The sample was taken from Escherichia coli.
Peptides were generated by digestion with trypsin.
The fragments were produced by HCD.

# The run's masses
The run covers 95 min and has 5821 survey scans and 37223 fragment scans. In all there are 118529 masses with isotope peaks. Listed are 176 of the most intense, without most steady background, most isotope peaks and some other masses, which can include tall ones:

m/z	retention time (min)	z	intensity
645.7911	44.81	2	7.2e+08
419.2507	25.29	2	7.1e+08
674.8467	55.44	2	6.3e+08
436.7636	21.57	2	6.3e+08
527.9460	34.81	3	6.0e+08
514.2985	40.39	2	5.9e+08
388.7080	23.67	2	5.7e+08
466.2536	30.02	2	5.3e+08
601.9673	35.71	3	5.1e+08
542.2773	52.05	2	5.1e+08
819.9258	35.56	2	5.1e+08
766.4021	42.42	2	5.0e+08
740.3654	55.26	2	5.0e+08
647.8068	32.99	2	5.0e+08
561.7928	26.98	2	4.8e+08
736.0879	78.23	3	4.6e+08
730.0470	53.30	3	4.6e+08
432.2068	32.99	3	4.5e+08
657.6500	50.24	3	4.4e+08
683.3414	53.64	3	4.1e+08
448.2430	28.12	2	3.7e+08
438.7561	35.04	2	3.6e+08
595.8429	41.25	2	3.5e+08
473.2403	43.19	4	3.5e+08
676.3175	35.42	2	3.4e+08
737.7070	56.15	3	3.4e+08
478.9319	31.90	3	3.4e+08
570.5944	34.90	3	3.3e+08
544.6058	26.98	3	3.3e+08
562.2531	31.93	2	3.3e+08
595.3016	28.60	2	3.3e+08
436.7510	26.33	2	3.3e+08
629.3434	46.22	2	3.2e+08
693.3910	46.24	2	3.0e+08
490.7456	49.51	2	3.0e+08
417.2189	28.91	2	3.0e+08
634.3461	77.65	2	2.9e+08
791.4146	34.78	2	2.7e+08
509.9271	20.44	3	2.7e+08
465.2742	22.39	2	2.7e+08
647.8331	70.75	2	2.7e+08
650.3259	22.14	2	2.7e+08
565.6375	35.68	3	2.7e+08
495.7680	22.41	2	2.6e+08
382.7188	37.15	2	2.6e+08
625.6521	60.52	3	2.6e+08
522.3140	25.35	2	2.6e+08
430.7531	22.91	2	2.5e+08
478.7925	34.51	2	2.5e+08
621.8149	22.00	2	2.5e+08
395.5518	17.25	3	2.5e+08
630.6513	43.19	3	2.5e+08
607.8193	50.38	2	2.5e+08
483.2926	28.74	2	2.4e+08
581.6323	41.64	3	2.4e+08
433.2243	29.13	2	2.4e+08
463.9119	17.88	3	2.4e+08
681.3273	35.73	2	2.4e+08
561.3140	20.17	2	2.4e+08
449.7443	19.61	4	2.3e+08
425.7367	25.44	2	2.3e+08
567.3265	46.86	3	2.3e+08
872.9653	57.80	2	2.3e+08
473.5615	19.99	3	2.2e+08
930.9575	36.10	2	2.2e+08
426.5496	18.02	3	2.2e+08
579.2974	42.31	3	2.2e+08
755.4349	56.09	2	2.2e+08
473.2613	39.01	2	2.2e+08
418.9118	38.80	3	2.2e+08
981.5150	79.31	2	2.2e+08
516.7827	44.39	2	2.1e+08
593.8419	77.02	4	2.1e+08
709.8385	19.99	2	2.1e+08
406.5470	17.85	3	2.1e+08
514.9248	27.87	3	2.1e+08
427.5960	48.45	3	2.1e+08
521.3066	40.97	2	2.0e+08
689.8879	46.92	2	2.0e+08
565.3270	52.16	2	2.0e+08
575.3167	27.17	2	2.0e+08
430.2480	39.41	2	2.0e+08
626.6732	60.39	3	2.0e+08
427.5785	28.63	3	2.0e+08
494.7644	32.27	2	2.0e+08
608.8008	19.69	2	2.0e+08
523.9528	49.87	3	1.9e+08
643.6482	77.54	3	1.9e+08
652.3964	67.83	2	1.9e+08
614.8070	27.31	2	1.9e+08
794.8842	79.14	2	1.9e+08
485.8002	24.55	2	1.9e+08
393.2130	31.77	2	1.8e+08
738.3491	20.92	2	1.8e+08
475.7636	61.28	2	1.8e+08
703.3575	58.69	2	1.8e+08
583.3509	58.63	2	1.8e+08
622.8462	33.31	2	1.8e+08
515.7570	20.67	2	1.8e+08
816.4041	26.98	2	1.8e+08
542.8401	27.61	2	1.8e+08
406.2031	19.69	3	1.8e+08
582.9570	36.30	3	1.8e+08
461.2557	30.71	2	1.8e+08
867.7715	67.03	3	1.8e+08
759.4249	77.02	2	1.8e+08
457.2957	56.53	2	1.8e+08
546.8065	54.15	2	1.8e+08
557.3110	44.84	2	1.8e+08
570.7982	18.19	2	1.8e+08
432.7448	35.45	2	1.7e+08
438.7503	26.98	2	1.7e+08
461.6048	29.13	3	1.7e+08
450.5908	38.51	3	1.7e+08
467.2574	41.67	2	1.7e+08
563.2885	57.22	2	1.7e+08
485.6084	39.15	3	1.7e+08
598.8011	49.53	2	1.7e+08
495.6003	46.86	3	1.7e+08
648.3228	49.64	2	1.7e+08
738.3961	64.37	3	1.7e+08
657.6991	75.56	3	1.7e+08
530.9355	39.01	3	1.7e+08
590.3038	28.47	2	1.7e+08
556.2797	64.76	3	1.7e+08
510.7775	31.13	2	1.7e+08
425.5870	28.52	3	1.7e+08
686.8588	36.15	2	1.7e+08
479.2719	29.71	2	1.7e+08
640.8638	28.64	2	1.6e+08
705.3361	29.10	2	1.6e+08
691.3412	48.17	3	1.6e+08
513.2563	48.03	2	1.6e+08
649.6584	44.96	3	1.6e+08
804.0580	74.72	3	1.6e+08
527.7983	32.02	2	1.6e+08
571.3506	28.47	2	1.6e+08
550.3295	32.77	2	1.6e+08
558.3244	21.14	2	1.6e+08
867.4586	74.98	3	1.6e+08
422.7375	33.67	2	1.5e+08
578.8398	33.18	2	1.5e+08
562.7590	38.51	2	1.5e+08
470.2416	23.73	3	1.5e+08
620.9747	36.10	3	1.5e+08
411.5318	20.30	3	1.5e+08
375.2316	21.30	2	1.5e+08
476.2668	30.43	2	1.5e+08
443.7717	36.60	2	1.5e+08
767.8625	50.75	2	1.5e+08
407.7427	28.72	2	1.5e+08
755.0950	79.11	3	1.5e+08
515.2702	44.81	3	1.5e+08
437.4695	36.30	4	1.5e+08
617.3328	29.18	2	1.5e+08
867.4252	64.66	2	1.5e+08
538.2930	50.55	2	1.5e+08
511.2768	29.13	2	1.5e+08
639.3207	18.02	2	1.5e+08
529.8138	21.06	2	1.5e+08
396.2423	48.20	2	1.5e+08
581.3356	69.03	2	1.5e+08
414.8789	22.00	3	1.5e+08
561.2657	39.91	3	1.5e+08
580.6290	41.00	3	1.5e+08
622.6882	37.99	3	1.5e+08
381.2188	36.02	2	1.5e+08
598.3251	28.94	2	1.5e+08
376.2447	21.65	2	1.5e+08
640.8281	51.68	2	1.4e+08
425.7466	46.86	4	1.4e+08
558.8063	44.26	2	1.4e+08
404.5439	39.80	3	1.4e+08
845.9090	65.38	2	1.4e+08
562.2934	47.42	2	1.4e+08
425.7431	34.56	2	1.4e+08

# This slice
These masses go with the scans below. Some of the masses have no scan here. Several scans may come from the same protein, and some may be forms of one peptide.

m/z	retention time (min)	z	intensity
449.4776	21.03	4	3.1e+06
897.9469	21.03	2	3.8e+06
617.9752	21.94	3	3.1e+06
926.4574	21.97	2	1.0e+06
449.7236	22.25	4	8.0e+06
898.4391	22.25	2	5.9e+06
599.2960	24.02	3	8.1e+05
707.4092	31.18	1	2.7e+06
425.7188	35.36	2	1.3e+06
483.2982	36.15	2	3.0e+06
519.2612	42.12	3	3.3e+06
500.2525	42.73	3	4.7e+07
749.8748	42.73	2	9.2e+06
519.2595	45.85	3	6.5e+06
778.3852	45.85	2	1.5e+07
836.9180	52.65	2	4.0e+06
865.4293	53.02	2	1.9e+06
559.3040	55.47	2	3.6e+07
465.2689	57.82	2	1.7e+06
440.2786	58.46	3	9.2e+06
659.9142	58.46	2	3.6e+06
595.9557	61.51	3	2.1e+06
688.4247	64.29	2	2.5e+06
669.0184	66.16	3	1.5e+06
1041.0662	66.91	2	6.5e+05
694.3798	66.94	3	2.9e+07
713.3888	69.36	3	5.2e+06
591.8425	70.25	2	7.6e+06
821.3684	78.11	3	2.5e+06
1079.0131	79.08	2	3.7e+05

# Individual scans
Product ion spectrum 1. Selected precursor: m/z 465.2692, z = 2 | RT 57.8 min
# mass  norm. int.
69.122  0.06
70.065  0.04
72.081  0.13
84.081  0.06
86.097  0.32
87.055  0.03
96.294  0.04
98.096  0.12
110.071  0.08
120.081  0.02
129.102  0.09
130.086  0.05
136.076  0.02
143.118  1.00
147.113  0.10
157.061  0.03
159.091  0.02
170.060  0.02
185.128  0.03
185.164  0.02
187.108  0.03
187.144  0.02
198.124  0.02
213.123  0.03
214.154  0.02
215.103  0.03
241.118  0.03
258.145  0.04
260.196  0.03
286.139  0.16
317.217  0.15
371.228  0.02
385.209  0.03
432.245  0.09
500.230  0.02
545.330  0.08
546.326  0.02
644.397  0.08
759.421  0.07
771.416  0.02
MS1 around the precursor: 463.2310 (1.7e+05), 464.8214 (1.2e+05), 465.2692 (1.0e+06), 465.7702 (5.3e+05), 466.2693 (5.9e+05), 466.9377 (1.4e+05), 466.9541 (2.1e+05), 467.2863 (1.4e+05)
Likeliest peptide: [Carbamidomethyl]-LDVLDGLK
ID confidence: 85%
Not ruled out: something unlisted (15%)
Source protein: Adenylosuccinate synthetase (purA, P0A7D6)
Annotated peaks:
147.113 → y1
260.196 → y2
317.217 → y3
432.245 → y4
545.330 → y5
644.397 → y6
759.421 → y7
286.139 → b2
385.209 → b3
129.102 → y1-H2O
130.086 → y1-NH3
143.118 → a1
258.145 → a2
187.108 → int DV-CO
215.103 → int DV
72.081 → imm. V
84.081 → imm. K-NH3
86.097 → imm. L/I

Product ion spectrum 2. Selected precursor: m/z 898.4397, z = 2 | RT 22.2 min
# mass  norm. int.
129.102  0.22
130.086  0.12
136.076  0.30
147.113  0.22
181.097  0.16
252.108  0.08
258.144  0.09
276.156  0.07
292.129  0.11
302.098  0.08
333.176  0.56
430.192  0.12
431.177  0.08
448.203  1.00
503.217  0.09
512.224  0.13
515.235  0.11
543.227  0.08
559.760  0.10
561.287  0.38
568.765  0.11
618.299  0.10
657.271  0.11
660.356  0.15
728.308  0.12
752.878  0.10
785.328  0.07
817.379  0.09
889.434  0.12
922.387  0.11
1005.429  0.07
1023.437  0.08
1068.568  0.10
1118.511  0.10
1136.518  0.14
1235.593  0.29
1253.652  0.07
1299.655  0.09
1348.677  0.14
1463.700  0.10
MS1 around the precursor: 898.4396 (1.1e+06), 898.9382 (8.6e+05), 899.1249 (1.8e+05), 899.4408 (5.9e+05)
Likeliest peptide: YQGGHNAGHTLVIN[Deamidated]GEK
ID confidence: 99%
Source protein: Adenylosuccinate synthetase (purA, P0A7D6)
Annotated peaks:
147.113 → y1
276.156 → y2
333.176 → y3
448.203 → y4
561.287 → y5
660.356 → y6
1068.568 → y10
1253.652 → y12
752.878 → y15²⁺
292.129 → b2
543.227 → b5
657.271 → b6
728.308 → b7
785.328 → b8
922.387 → b9
1023.437 → b10
512.224 → b10²⁺
1136.518 → b11
568.765 → b11²⁺
1235.593 → b12
618.299 → b12²⁺
1348.677 → b13
1463.700 → b14
129.102 → y1-H2O
130.086 → y1-NH3
258.144 → y2-H2O
430.192 → y4-H2O
431.177 → y4-NH3
1005.429 → b10-H2O
503.217 → b10-H2O²⁺
1118.511 → b11-H2O
559.760 → b11-H2O²⁺
515.235 → a5
889.434 → prec-H2O²⁺
252.108 → int HN
302.098 → int N[Deamidated]GE
136.076 → imm. Y

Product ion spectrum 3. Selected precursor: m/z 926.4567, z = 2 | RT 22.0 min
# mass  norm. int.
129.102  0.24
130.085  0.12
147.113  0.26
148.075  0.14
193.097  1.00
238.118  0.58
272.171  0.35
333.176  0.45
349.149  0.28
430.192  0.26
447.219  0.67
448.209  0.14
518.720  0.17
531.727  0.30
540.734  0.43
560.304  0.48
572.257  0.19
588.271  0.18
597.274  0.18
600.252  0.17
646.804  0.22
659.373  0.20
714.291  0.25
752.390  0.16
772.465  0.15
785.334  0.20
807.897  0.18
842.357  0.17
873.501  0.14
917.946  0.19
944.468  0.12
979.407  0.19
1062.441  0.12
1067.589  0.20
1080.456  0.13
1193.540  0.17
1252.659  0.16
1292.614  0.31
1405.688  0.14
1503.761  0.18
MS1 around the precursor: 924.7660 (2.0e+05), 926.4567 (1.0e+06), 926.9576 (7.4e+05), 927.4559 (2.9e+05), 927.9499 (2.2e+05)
Likeliest peptide: [Carbamidomethyl]-YQGGHNAGHTLVINGEK
ID confidence: 70%
Not ruled out: something unlisted (30%)
Source protein: Adenylosuccinate synthetase (purA, P0A7D6), if the peptide is right
Annotated peaks:
147.113 → y1
333.176 → y3
447.219 → y4
560.304 → y5
659.373 → y6
772.465 → y7
873.501 → y8
1067.589 → y10
1252.659 → y12
1503.761 → y15
752.390 → y15²⁺
349.149 → b2
600.252 → b5
714.291 → b6
785.334 → b7
842.357 → b8
979.407 → b9
1080.456 → b10
540.734 → b10²⁺
1193.540 → b11
597.274 → b11²⁺
1292.614 → b12
646.804 → b12²⁺
1405.688 → b13
129.102 → y1-H2O
130.085 → y1-NH3
430.192 → y4-NH3
807.897 → y16-NH3²⁺
1062.441 → b10-H2O
531.727 → b10-H2O²⁺
588.271 → b11-H2O²⁺
193.097 → a1
572.257 → a5
917.946 → prec-NH3²⁺

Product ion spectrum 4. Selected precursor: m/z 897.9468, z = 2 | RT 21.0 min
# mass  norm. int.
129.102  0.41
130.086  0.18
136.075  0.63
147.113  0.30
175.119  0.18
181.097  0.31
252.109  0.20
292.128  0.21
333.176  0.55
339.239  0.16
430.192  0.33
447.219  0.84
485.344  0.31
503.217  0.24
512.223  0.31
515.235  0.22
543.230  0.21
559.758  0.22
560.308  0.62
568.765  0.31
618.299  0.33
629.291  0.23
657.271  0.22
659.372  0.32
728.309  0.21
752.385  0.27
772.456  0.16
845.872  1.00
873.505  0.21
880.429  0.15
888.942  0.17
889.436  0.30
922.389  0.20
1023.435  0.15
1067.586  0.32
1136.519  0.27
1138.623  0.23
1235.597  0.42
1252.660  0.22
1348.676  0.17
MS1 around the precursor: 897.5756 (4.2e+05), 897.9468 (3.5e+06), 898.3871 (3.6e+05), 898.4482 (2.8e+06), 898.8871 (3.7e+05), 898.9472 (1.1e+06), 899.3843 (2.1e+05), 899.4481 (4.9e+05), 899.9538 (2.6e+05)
Compared with scan 2, this peptide measures about 0.99 Da lighter. Shared peaks include that scan's b10²⁺, b11, b11²⁺, b12, b12²⁺, b13, y1 and y3. Shifted by that mass: that scan's y4 to 447.219, y5 to 560.308, y6 to 659.372, y10 to 1067.586, y12 to 1252.660.
Likeliest peptide: YQGGHNAGHTLVINGEK
ID confidence: 99%
Source protein: Adenylosuccinate synthetase (purA, P0A7D6)
Annotated peaks:
147.113 → y1
333.176 → y3
447.219 → y4
560.308 → y5
659.372 → y6
772.456 → y7
873.505 → y8
1067.586 → y10
1138.623 → y11
1252.660 → y12
752.385 → y15²⁺
292.128 → b2
543.230 → b5
657.271 → b6
728.309 → b7
922.389 → b9
1023.435 → b10
512.223 → b10²⁺
1136.519 → b11
568.765 → b11²⁺
1235.597 → b12
618.299 → b12²⁺
1348.676 → b13
129.102 → y1-H2O
130.086 → y1-NH3
430.192 → y4-NH3
503.217 → b10-H2O²⁺
559.758 → b11-H2O²⁺
515.235 → a5
888.942 → prec-H2O²⁺
889.436 → prec-NH3²⁺
252.109 → int HN
136.075 → imm. Y

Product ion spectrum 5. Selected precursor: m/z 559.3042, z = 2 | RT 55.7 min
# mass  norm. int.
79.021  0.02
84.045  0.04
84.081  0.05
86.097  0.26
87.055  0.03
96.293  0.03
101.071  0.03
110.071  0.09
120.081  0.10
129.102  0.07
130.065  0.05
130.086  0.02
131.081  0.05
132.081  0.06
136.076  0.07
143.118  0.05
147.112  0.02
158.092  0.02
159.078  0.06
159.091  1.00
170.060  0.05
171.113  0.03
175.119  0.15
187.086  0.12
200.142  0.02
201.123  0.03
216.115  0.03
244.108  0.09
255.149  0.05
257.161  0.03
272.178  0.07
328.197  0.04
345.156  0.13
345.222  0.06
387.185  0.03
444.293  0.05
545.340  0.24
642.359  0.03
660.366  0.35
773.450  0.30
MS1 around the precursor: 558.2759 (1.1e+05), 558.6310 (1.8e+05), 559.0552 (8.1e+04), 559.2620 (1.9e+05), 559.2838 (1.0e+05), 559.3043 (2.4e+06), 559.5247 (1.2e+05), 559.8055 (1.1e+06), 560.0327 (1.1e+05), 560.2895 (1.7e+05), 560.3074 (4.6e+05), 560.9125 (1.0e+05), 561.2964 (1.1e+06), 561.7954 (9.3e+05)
Likeliest peptide: TGWLDTVAVR
ID confidence: 99%
Source protein: Adenylosuccinate synthetase (purA, P0A7D6)
Annotated peaks:
175.119 → y1
345.222 → y3
444.293 → y4
545.340 → y5
660.366 → y6
773.450 → y7
159.078 → b2
345.156 → b3
158.092 → y1-NH3
257.161 → y2-NH3
328.197 → y3-NH3
642.359 → y6-H2O
131.081 → a2
143.118 → int VA-CO
171.113 → int VA
201.123 → int TV
216.115 → int GW-CO
244.108 → int GW
387.185 → int DTVA
86.097 → imm. L/I
159.091 → imm. W

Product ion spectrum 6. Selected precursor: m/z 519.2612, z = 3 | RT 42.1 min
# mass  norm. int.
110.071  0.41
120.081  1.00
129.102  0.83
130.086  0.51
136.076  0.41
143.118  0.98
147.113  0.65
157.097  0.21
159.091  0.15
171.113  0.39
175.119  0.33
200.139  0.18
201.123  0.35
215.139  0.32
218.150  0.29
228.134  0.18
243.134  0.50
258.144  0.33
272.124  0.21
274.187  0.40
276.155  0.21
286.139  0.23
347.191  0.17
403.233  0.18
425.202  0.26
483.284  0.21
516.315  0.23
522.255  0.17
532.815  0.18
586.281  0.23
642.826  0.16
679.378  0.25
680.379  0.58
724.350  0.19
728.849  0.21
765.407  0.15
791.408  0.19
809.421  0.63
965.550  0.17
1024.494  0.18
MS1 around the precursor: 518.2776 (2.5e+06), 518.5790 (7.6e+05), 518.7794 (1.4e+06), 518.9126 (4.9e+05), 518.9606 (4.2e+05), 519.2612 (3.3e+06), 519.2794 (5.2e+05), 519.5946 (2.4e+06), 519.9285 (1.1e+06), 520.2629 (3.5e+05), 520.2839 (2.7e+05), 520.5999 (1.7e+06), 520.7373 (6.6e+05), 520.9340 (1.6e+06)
Likeliest peptide: VGDLFDK[Carbamidomethyl]ETFAEK
ID confidence: 50%
Not ruled out: VGDLFD[Carbamidomethyl]KETFAEK (25%); something unlisted (25%)
Too few site-determining ions to place the modification firmly.
Source protein: Adenylosuccinate synthetase (purA, P0A7D6), if the peptide is right
Annotated peaks, taking the likeliest candidate:
147.113 → y1
276.155 → y2
347.191 → y3
724.350 → y6
1024.494 → y8
586.281 → y9²⁺
642.826 → y10²⁺
728.849 → y12²⁺
157.097 → b2
272.124 → b3
130.086 → y1-NH3
258.144 → y2-H2O
129.102 → a2
286.139 → int GDL
120.081 → imm. F

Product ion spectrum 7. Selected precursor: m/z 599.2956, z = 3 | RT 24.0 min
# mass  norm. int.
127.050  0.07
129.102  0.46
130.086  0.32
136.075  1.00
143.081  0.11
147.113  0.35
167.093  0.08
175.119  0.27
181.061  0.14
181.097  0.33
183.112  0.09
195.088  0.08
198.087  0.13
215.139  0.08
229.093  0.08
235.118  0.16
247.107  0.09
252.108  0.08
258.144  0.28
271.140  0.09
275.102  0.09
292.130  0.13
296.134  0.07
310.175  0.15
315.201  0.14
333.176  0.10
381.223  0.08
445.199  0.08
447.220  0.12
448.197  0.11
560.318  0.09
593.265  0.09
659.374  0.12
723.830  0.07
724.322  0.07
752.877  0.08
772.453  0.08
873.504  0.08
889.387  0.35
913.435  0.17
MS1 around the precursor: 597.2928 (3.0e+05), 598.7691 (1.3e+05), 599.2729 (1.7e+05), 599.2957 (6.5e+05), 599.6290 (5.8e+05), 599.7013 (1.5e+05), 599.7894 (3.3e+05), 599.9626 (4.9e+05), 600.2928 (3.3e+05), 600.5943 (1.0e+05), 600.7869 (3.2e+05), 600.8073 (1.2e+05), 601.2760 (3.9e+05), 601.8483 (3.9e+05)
Same neutral mass as scan 2, at another charge, but 2 min later. A modification may sit on another residue here, which would move the fragments between the two sites. Recurring here: that scan's b2, y1, y3 and y15²⁺.
Likeliest peptide: YQGGHN[Deamidated]AGHTLVINGEK
ID confidence: 80%
Not ruled out: something unlisted (20%)
Source protein: Adenylosuccinate synthetase (purA, P0A7D6), if the peptide is right
Annotated peaks:
147.113 → y1
333.176 → y3
167.093 → y3²⁺
447.220 → y4
659.374 → y6
772.453 → y7
873.504 → y8
752.877 → y15²⁺
292.130 → b2
129.102 → y1-H2O
130.086 → y1-NH3
258.144 → y2-H2O
275.102 → b2-NH3
723.830 → b14-NH3²⁺
195.088 → int GH
215.139 → int TL
252.108 → int GGH
296.134 → int GHT
136.075 → imm. Y

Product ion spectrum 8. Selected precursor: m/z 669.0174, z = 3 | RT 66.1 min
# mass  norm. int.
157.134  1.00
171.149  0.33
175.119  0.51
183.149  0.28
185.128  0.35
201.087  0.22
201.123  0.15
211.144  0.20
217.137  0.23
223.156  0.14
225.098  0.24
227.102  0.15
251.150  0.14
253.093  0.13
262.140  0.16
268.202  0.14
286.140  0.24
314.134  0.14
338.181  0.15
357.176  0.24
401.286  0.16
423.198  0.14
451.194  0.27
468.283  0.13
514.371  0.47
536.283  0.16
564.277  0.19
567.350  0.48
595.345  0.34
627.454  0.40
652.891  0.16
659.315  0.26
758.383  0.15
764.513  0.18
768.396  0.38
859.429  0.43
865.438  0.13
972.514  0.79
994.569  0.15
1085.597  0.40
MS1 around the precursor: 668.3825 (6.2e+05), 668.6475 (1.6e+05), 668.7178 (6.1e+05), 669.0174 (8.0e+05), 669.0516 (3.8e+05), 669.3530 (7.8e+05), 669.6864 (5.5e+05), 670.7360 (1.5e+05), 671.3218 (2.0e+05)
Likeliest peptide: ALGDIPESHILTVSSFYR
ID confidence: 99%
Source protein: 2-amino-4-hydroxy-6-hydroxymethyldihydropteridine pyrophosphokinase (folK, P26281)
Annotated peaks:
175.119 → y1
338.181 → y2
659.315 → y5
758.383 → y6
859.429 → y7
972.514 → y8
1085.597 → y9
768.396 → y13²⁺
185.128 → b2
357.176 → b4
157.134 → a2
183.149 → int IP-CO
201.123 → int TV
211.144 → int IP
223.156 → int HI-CO
225.098 → int SH
227.102 → int PE
251.150 → int HI
286.140 → int LGD
314.134 → int PES
451.194 → int PESH
564.277 → int PESHI

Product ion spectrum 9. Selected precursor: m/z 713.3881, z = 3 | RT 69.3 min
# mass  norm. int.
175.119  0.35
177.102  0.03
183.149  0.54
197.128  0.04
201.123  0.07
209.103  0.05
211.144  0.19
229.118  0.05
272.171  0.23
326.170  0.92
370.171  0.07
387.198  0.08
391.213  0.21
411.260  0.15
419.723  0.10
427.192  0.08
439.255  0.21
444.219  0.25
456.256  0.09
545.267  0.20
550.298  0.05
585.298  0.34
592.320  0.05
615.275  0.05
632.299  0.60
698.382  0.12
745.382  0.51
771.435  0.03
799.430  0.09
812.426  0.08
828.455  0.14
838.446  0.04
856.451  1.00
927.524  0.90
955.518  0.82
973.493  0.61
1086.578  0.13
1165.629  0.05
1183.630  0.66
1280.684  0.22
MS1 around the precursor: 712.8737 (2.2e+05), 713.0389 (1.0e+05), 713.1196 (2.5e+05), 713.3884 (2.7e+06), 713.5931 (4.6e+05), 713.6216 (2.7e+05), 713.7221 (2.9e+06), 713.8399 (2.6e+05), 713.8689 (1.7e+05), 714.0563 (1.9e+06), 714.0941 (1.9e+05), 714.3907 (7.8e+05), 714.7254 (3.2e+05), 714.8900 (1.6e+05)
Likeliest peptide: [Carbamidomethyl]-RIEELTGVPIDIISTGPDR
ID confidence: 70%
Not ruled out: something unlisted (30%)
Source protein: Adenylosuccinate synthetase (purA, P0A7D6), if the peptide is right
Annotated peaks:
175.119 → y1
387.198 → y3
444.219 → y4
545.267 → y5
632.299 → y6
745.382 → y7
973.493 → y9
1086.578 → y10
1183.630 → y11
592.320 → y11²⁺
456.256 → b3
585.298 → b4
698.382 → b5
799.430 → b6
856.451 → b7
955.518 → b8
1280.684 → b11
370.171 → y3-NH3
427.192 → y4-NH3
615.275 → y6-NH3
1165.629 → y11-H2O
391.213 → b6-H2O²⁺
838.446 → b7-H2O
419.723 → b7-H2O²⁺
771.435 → a6
828.455 → a7
927.524 → a8
183.149 → int PI-CO
197.128 → int VP
201.123 → int IS
211.144 → int PI
229.118 → int ID
326.170 → int PID
439.255 → int PIDI

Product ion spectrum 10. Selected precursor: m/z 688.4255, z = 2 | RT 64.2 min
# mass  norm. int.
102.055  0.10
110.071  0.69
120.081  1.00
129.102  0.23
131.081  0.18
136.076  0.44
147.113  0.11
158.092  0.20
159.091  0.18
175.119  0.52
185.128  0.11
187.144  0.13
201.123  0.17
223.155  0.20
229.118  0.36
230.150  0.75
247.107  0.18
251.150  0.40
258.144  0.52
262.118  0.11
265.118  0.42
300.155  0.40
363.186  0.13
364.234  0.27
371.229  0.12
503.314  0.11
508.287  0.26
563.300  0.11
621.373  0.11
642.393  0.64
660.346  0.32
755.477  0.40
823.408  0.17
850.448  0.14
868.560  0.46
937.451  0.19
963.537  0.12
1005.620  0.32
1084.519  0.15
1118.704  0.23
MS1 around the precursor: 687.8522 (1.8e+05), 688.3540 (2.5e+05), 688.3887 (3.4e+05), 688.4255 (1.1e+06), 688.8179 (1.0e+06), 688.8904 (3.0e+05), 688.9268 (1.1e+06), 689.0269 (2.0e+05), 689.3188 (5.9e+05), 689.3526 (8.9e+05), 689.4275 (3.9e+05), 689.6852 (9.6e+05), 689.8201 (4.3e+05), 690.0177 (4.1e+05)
Likeliest peptide: [Carbamidomethyl]-TVLHLIPSGILR
ID confidence: 50%
Not ruled out: something unlisted (50%)
Source protein: Adenylosuccinate synthetase (purA, P0A7D6), if the peptide is right
Annotated peaks:
175.119 → y1
642.393 → y6
755.477 → y7
868.560 → y8
1005.620 → y9
503.314 → y9²⁺
1118.704 → y10
258.144 → b2
371.229 → b3
508.287 → b4
621.373 → b5
158.092 → y1-NH3
131.081 → a1
230.150 → a2
223.155 → int LH-CO
251.150 → int LH
364.234 → int LHL
110.071 → imm. H

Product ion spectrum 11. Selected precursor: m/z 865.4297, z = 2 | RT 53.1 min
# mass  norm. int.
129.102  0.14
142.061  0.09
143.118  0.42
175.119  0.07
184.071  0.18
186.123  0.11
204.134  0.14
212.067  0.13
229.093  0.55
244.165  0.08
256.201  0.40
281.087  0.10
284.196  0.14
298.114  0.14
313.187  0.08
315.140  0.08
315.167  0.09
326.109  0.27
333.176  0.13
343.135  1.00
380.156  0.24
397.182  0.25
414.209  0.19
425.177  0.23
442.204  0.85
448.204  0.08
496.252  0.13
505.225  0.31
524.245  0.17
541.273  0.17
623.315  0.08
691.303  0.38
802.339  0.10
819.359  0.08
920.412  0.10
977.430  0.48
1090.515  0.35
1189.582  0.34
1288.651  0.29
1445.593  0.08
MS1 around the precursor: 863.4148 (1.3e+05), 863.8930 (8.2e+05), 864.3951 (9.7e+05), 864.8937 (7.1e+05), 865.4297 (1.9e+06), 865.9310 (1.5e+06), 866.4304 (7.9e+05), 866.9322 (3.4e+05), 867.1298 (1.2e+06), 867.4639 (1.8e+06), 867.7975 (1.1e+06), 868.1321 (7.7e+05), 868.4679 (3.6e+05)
Likeliest peptide: unidentified

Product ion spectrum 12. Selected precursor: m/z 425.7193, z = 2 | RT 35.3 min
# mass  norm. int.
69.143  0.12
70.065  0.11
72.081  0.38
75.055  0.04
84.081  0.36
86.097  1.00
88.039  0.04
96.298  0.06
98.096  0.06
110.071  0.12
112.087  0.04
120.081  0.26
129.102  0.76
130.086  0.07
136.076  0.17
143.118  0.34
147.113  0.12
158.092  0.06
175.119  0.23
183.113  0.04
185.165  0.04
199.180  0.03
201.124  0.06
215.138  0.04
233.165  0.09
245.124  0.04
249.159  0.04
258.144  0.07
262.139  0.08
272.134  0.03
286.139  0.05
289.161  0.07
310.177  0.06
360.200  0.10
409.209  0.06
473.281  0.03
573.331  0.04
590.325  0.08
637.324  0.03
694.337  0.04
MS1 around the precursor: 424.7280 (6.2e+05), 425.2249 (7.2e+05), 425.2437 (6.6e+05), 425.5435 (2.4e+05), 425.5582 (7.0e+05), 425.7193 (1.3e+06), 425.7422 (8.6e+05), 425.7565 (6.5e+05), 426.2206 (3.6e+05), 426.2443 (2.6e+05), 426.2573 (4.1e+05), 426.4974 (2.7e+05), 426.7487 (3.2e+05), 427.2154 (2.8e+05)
Likeliest peptide: [Carbamidomethyl]-VGDLFDK
ID confidence: 55%
Not ruled out: something unlisted (45%)
Source protein: Adenylosuccinate synthetase (purA, P0A7D6), if the peptide is right
Annotated peaks:
147.113 → y1
262.139 → y2
409.209 → y3
637.324 → y5
694.337 → y6
130.086 → y1-NH3
129.102 → a1
286.139 → int GDL
72.081 → imm. V
84.081 → imm. K-NH3
86.097 → imm. L/I
88.039 → imm. D
120.081 → imm. F

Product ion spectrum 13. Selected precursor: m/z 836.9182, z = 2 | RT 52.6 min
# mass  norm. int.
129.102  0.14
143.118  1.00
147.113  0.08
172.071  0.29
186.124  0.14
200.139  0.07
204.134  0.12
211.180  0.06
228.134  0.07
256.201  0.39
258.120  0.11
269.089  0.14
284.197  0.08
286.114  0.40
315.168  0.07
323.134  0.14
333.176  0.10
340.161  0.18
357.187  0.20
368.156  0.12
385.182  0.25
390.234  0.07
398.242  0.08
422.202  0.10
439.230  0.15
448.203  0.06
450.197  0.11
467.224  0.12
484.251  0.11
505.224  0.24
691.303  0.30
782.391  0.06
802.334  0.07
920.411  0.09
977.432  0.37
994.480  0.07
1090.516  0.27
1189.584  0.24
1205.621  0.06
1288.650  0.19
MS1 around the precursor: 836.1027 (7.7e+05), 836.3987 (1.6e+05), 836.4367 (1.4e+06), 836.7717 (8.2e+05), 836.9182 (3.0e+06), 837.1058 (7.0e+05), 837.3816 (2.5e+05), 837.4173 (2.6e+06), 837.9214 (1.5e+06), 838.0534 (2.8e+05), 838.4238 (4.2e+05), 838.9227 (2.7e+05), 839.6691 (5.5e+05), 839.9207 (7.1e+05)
Likeliest peptide: GNNVVVLGTQWGDEGK
ID confidence: 99%
Source protein: Adenylosuccinate synthetase (purA, P0A7D6)
Annotated peaks:
147.113 → y1
204.134 → y2
333.176 → y3
448.203 → y4
505.224 → y5
691.303 → y6
920.411 → y8
977.432 → y9
1090.516 → y10
1189.584 → y11
1288.650 → y12
172.071 → b2
286.114 → b3
385.182 → b4
484.251 → b5
129.102 → y1-H2O
186.124 → y2-H2O
315.168 → y3-H2O
802.334 → y7-NH3
269.089 → b3-NH3
368.156 → b4-NH3
467.224 → b5-NH3
258.120 → a3
357.187 → a4

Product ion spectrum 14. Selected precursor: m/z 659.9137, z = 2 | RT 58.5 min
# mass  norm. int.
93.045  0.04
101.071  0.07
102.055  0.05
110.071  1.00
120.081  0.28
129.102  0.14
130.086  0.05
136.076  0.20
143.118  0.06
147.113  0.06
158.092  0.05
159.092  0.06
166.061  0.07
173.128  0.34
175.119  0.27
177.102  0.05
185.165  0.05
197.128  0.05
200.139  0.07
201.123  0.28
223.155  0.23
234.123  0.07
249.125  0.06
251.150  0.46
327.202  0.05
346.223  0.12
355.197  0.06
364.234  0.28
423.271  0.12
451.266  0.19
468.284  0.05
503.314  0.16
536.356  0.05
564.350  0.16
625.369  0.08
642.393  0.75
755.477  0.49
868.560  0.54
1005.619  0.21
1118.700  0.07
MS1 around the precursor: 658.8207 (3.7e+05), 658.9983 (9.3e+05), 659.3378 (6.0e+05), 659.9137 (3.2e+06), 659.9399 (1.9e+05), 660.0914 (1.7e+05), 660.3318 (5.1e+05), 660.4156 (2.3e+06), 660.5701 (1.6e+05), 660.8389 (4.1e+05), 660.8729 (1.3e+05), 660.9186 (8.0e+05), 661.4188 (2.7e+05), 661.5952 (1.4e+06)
Likeliest peptide: TVLHLIPSGILR
ID confidence: 99%
Source protein: Adenylosuccinate synthetase (purA, P0A7D6)
Annotated peaks:
175.119 → y1
642.393 → y6
755.477 → y7
868.560 → y8
1005.619 → y9
503.314 → y9²⁺
1118.700 → y10
201.123 → b2
451.266 → b4
564.350 → b5
158.092 → y1-NH3
625.369 → y6-NH3
173.128 → a2
423.271 → a4
536.356 → a5
223.155 → int LH-CO
251.150 → int LH
355.197 → int IPSG
364.234 → int LHL
468.284 → int PSGIL
110.071 → imm. H

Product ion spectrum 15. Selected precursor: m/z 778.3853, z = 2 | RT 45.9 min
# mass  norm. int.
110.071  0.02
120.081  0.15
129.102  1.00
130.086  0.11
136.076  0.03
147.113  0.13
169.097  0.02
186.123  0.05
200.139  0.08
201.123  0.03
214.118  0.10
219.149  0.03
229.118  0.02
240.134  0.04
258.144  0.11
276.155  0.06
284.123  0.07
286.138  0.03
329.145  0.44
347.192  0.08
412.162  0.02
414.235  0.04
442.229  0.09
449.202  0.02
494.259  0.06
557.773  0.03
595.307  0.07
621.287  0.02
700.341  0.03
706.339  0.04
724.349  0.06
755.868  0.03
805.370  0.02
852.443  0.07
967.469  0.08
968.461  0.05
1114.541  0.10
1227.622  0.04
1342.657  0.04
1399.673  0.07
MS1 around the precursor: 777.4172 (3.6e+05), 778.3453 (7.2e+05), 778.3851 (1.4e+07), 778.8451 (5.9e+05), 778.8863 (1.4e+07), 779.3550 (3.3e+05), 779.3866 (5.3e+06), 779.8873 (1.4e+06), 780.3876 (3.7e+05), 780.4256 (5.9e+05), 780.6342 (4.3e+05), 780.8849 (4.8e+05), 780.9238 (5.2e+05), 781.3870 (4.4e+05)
Likeliest peptide: [Carbamidomethyl]-VGDLFDKETFAEK
ID confidence: 90%
Source protein: Adenylosuccinate synthetase (purA, P0A7D6)
Annotated peaks:
147.113 → y1
276.155 → y2
347.192 → y3
494.259 → y4
595.307 → y5
724.349 → y6
852.443 → y7
967.469 → y8
1114.541 → y9
557.773 → y9²⁺
1227.622 → y10
1342.657 → y11
1399.673 → y12
700.341 → y12²⁺
214.118 → b2
329.145 → b3
442.229 → b4
130.086 → y1-NH3
258.144 → y2-H2O
706.339 → y6-H2O
129.102 → a1
186.123 → a2
414.235 → a4
201.123 → int DL-CO
229.118 → int DL
286.138 → int GDL
449.202 → int ETFA
120.081 → imm. F

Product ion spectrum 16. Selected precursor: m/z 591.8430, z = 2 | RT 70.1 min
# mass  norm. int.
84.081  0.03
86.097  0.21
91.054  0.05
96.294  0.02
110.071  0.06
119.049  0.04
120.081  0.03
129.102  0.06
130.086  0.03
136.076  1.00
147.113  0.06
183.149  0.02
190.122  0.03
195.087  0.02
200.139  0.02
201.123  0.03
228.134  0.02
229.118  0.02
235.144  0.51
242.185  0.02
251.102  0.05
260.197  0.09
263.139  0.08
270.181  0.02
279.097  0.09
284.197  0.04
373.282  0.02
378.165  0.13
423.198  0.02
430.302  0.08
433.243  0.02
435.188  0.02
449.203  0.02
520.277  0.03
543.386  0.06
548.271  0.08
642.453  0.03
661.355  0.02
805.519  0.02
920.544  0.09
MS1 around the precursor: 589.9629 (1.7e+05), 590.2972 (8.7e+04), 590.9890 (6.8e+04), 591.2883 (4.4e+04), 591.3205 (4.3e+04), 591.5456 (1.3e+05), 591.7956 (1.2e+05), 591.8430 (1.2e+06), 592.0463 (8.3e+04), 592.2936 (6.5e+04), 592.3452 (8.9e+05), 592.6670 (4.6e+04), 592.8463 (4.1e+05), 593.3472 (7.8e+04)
Likeliest peptide: YVDYVLGILK
ID confidence: 99%
Source protein: Adenylosuccinate synthetase (purA, P0A7D6)
Annotated peaks:
147.113 → y1
260.197 → y2
373.282 → y3
430.302 → y4
543.386 → y5
642.453 → y6
805.519 → y7
920.544 → y8
263.139 → b2
378.165 → b3
129.102 → y1-H2O
130.086 → y1-NH3
242.185 → y2-H2O
235.144 → a2
251.102 → int DY-CO
270.181 → int VLG
279.097 → int DY
284.197 → int LGI
433.243 → int YVLG
84.081 → imm. K-NH3
86.097 → imm. L/I
136.076 → imm. Y

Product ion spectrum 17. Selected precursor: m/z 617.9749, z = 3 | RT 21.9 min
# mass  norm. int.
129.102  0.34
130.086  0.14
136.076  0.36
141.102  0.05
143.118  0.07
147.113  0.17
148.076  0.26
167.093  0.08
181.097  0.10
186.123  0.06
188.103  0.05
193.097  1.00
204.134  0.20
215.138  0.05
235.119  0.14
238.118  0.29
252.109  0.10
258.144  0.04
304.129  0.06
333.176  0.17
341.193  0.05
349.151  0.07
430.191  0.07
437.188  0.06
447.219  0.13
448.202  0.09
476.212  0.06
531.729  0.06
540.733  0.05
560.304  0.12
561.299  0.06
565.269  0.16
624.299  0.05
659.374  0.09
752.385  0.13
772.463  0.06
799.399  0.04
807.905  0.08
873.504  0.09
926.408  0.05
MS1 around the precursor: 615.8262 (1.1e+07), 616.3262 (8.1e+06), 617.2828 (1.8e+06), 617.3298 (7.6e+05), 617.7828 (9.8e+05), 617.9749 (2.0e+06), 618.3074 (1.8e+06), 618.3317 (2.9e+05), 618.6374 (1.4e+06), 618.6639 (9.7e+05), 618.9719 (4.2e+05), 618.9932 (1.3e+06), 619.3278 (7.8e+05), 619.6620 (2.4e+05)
Relative to scan 4, the neutral mass is about 57.02 Da heavier. Recurring here: scan 4's y1, y3, y4, y5, y6, y7, y8 and y15²⁺. Moved by the same mass, divided by the ion's charge: that scan's b2 to 349.151, b10²⁺ to 540.733.
Likeliest peptide: [Carbamidomethyl]-YQGGHNAGHTLVINGEK
ID confidence: 70%
Not ruled out: something unlisted (30%)
Source protein: Adenylosuccinate synthetase (purA, P0A7D6), if the peptide is right
Annotated peaks:
147.113 → y1
333.176 → y3
167.093 → y3²⁺
447.219 → y4
560.304 → y5
659.374 → y6
772.463 → y7
873.504 → y8
752.385 → y15²⁺
349.151 → b2
540.733 → b10²⁺
129.102 → y1-H2O
130.086 → y1-NH3
258.144 → y2-H2O
430.191 → y4-NH3
561.299 → y11-NH3²⁺
807.905 → y16-NH3²⁺
531.729 → b10-H2O²⁺
193.097 → a1
215.138 → int TL
252.109 → int HN
136.076 → imm. Y

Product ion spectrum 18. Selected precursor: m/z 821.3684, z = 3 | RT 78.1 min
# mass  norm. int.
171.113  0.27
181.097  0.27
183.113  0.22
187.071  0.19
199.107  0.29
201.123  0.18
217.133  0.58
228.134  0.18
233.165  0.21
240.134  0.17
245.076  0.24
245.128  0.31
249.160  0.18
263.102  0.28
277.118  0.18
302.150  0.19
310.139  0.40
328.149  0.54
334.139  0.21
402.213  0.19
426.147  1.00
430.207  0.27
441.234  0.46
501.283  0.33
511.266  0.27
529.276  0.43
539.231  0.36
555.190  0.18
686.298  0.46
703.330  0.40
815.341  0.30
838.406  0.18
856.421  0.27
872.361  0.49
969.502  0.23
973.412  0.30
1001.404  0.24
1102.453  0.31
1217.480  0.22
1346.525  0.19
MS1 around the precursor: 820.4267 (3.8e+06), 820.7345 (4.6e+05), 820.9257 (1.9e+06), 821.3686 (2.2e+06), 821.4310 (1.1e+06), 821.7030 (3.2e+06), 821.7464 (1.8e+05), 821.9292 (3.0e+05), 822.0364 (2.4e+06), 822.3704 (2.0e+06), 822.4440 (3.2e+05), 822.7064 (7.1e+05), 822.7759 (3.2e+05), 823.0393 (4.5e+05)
Likeliest peptide: VGAGPFPTELFDETGEFLC[Glutathione]K
ID confidence: 40%
Not ruled out: something unlisted (60%)
Source protein: Adenylosuccinate synthetase (purA, P0A7D6), if the peptide is right
Annotated peaks:
555.190 → y2
815.341 → y4
1001.404 → y6
1102.453 → y7
1346.525 → y9
228.134 → b3
529.276 → b6
856.421 → b9
969.502 → b10
511.266 → b6-H2O
838.406 → b9-H2O
501.283 → a6
302.150 → int GPF
310.139 → int PTE-H2O
328.149 → int PTE
334.139 → int GEF
441.234 → int PTEL
703.330 → int PTELFD

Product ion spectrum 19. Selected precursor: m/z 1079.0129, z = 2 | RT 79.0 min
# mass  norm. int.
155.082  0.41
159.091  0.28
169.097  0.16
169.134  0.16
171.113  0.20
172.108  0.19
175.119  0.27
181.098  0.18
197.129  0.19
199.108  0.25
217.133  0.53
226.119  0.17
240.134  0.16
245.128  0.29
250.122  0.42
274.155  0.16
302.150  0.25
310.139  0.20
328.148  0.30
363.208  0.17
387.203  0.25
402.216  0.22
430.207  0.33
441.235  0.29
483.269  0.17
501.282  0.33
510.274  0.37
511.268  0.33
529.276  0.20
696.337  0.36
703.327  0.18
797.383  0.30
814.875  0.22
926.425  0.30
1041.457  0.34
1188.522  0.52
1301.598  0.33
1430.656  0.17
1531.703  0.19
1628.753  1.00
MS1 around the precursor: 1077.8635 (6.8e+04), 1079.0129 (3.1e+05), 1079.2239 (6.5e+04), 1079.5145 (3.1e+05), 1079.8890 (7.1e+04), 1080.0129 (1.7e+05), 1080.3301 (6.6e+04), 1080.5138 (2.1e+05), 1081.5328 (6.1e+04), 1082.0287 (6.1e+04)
Likeliest peptide: VGAGPFPTELFDETGEFLCK
ID confidence: 99%
Source protein: Adenylosuccinate synthetase (purA, P0A7D6)
Annotated peaks:
250.122 → y2
363.208 → y3
510.274 → y4
696.337 → y6
797.383 → y7
926.425 → y8
1041.457 → y9
1188.522 → y10
1301.598 → y11
1430.656 → y12
1531.703 → y13
1628.753 → y14
814.875 → y14²⁺
529.276 → b6
511.268 → b6-H2O
501.282 → a6
155.082 → int GP
171.113 → int PT-CO
181.098 → int PT-H2O
199.108 → int PT
217.133 → int PF-CO
226.119 → int AGP
245.128 → int PF
302.150 → int GPF
310.139 → int PTE-H2O
328.148 → int PTE
441.235 → int PTEL
703.327 → int PTELFD

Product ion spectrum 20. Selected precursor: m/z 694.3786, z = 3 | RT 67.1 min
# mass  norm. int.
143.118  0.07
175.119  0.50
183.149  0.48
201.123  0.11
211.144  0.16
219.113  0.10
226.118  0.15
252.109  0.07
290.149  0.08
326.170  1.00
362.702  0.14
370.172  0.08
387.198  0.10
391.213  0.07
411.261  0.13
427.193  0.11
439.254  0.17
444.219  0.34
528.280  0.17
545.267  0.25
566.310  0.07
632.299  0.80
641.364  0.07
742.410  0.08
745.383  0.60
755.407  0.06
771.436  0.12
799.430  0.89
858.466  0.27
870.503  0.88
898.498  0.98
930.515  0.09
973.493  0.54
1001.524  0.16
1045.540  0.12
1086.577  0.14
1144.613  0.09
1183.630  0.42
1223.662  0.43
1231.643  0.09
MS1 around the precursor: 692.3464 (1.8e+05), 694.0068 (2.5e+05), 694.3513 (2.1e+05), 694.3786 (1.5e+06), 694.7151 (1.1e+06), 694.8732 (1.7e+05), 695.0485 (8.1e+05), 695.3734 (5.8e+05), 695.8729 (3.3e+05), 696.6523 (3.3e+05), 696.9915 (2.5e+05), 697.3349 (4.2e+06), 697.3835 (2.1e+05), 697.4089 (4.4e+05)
Likeliest peptide: RIEELTGVPIDIISTGPDR
ID confidence: 99%
Source protein: Adenylosuccinate synthetase (purA, P0A7D6)
Annotated peaks:
175.119 → y1
290.149 → y2
387.198 → y3
444.219 → y4
545.267 → y5
632.299 → y6
745.383 → y7
858.466 → y8
973.493 → y9
1086.577 → y10
1183.630 → y11
528.280 → b4
641.364 → b5
742.410 → b6
799.430 → b7
898.498 → b8
1223.662 → b11
370.172 → y3-NH3
427.193 → y4-NH3
362.702 → b6-H2O²⁺
391.213 → b7-H2O²⁺
771.436 → a7
870.503 → a8
183.149 → int PI-CO
201.123 → int IS
211.144 → int PI
326.170 → int PID
439.254 → int PIDI

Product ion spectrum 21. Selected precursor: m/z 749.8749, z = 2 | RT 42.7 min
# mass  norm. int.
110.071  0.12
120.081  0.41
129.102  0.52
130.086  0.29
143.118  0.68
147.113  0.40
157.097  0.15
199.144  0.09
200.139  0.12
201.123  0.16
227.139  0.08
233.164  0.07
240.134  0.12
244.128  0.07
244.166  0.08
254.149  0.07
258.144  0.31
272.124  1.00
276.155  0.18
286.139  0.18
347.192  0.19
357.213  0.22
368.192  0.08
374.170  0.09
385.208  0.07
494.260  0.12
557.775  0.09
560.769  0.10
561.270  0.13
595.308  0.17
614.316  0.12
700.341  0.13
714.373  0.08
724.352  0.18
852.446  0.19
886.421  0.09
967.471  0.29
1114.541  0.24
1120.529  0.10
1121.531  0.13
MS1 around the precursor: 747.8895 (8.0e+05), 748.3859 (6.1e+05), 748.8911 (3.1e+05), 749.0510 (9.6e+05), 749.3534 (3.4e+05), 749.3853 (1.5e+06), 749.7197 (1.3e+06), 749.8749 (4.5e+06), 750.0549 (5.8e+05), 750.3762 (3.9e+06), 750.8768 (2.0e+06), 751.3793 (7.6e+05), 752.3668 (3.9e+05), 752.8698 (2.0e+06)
Compared with scan 15, the neutral mass is about 57.02 Da lighter. Recurring here: that scan's y4, y5, y6, y7, y8, y9, y9²⁺ and y12²⁺. Shifted by that mass: that scan's b2 to 157.097, b3 to 272.124, b4 to 385.208.
Likeliest peptide: VGDLFDKETFAEK
ID confidence: 99%
Source protein: Adenylosuccinate synthetase (purA, P0A7D6)
Annotated peaks:
147.113 → y1
276.155 → y2
347.192 → y3
494.260 → y4
595.308 → y5
724.352 → y6
852.446 → y7
967.471 → y8
1114.541 → y9
557.775 → y9²⁺
614.316 → y10²⁺
700.341 → y12²⁺
157.097 → b2
272.124 → b3
385.208 → b4
130.086 → y1-NH3
258.144 → y2-H2O
886.421 → b8-H2O
129.102 → a2
244.128 → a3
357.213 → a4
286.139 → int GDL
120.081 → imm. F

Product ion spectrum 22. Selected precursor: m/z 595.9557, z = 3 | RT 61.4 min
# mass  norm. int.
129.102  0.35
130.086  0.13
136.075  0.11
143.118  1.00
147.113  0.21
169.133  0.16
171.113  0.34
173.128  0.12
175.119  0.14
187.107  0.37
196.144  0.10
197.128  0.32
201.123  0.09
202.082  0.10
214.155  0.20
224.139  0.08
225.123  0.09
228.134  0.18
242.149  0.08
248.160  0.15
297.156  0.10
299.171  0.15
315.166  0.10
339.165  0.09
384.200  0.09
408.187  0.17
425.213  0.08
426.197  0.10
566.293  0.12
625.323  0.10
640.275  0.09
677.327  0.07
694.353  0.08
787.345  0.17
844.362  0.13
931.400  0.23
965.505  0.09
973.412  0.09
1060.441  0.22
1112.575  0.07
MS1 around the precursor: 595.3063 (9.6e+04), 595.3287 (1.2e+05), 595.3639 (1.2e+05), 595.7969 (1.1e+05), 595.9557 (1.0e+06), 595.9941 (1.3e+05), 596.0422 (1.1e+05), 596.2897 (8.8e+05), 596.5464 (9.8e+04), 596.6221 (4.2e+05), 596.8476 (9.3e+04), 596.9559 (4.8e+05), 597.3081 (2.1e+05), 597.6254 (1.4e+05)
Likeliest peptide: AVQLNSLSGFC[Glutathione]LTK
ID confidence: 35%
Not ruled out: something unlisted (65%)
Source protein: Adenylosuccinate synthetase (purA, P0A7D6), if the peptide is right
Annotated peaks:
147.113 → y1
248.160 → y2
973.412 → y6
1060.441 → y7
171.113 → b2
299.171 → b3
129.102 → y1-H2O
130.086 → y1-NH3
143.118 → a2
297.156 → int LNS-H2O
315.166 → int LNS

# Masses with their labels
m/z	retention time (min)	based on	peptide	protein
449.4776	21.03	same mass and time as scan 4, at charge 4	YQGGHNAGHTLVINGEK	purA
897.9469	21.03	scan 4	YQGGHNAGHTLVINGEK	purA
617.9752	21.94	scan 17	[Carbamidomethyl]-YQGGHNAGHTLVINGEK (uncertain)	purA, if the peptide is right
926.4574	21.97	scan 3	[Carbamidomethyl]-YQGGHNAGHTLVINGEK (uncertain)	purA, if the peptide is right
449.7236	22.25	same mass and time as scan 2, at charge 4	YQGGHNAGHTLVIN[Deamidated]GEK	purA
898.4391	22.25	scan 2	YQGGHNAGHTLVIN[Deamidated]GEK	purA
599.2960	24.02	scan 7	YQGGHN[Deamidated]AGHTLVINGEK (uncertain)	purA, if the peptide is right
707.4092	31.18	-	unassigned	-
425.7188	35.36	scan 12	[Carbamidomethyl]-VGDLFDK (uncertain)	purA, if the peptide is right
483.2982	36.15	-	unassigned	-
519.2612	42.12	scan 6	VGDLFDK[Carbamidomethyl]ETFAEK (uncertain)	purA, if the peptide is right
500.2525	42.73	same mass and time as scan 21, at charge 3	VGDLFDKETFAEK	purA
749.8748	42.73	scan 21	VGDLFDKETFAEK	purA
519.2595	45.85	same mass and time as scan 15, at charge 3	[Carbamidomethyl]-VGDLFDKETFAEK	purA
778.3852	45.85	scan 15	[Carbamidomethyl]-VGDLFDKETFAEK	purA
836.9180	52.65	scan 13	GNNVVVLGTQWGDEGK	purA
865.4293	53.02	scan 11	unassigned	-
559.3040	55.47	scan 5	TGWLDTVAVR	purA
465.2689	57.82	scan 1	[Carbamidomethyl]-LDVLDGLK	purA
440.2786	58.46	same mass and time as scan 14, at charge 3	TVLHLIPSGILR	purA
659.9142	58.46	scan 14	TVLHLIPSGILR	purA
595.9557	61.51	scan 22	AVQLNSLSGFC[Glutathione]LTK (only a guess)	purA, if the peptide is right
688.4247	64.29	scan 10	[Carbamidomethyl]-TVLHLIPSGILR (uncertain)	purA, if the peptide is right
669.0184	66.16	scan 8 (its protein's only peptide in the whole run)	ALGDIPESHILTVSSFYR	folK (rests on one peptide)
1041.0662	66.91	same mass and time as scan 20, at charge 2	RIEELTGVPIDIISTGPDR	purA
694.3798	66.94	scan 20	RIEELTGVPIDIISTGPDR	purA
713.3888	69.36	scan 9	[Carbamidomethyl]-RIEELTGVPIDIISTGPDR (uncertain)	purA, if the peptide is right
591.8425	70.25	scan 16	YVDYVLGILK	purA
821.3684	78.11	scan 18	VGAGPFPTELFDETGEFLC[Glutathione]K (only a guess)	purA, if the peptide is right
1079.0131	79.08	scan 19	VGAGPFPTELFDETGEFLCK	purA

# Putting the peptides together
- Scans 1, 2, 4, 5, 13, 14, 15, 16, 19, 20 and 21: 9 peptides of Adenylosuccinate synthetase (purA, P0A7D6). These scans cover residues 2-17, 34-62, 149-161, 259-268, 274-293, 308-317, 333-340 and 402-420 of its 432 residues. Scans 3, 6, 7, 9, 10, 12, 17, 18 and 22 may belong here too.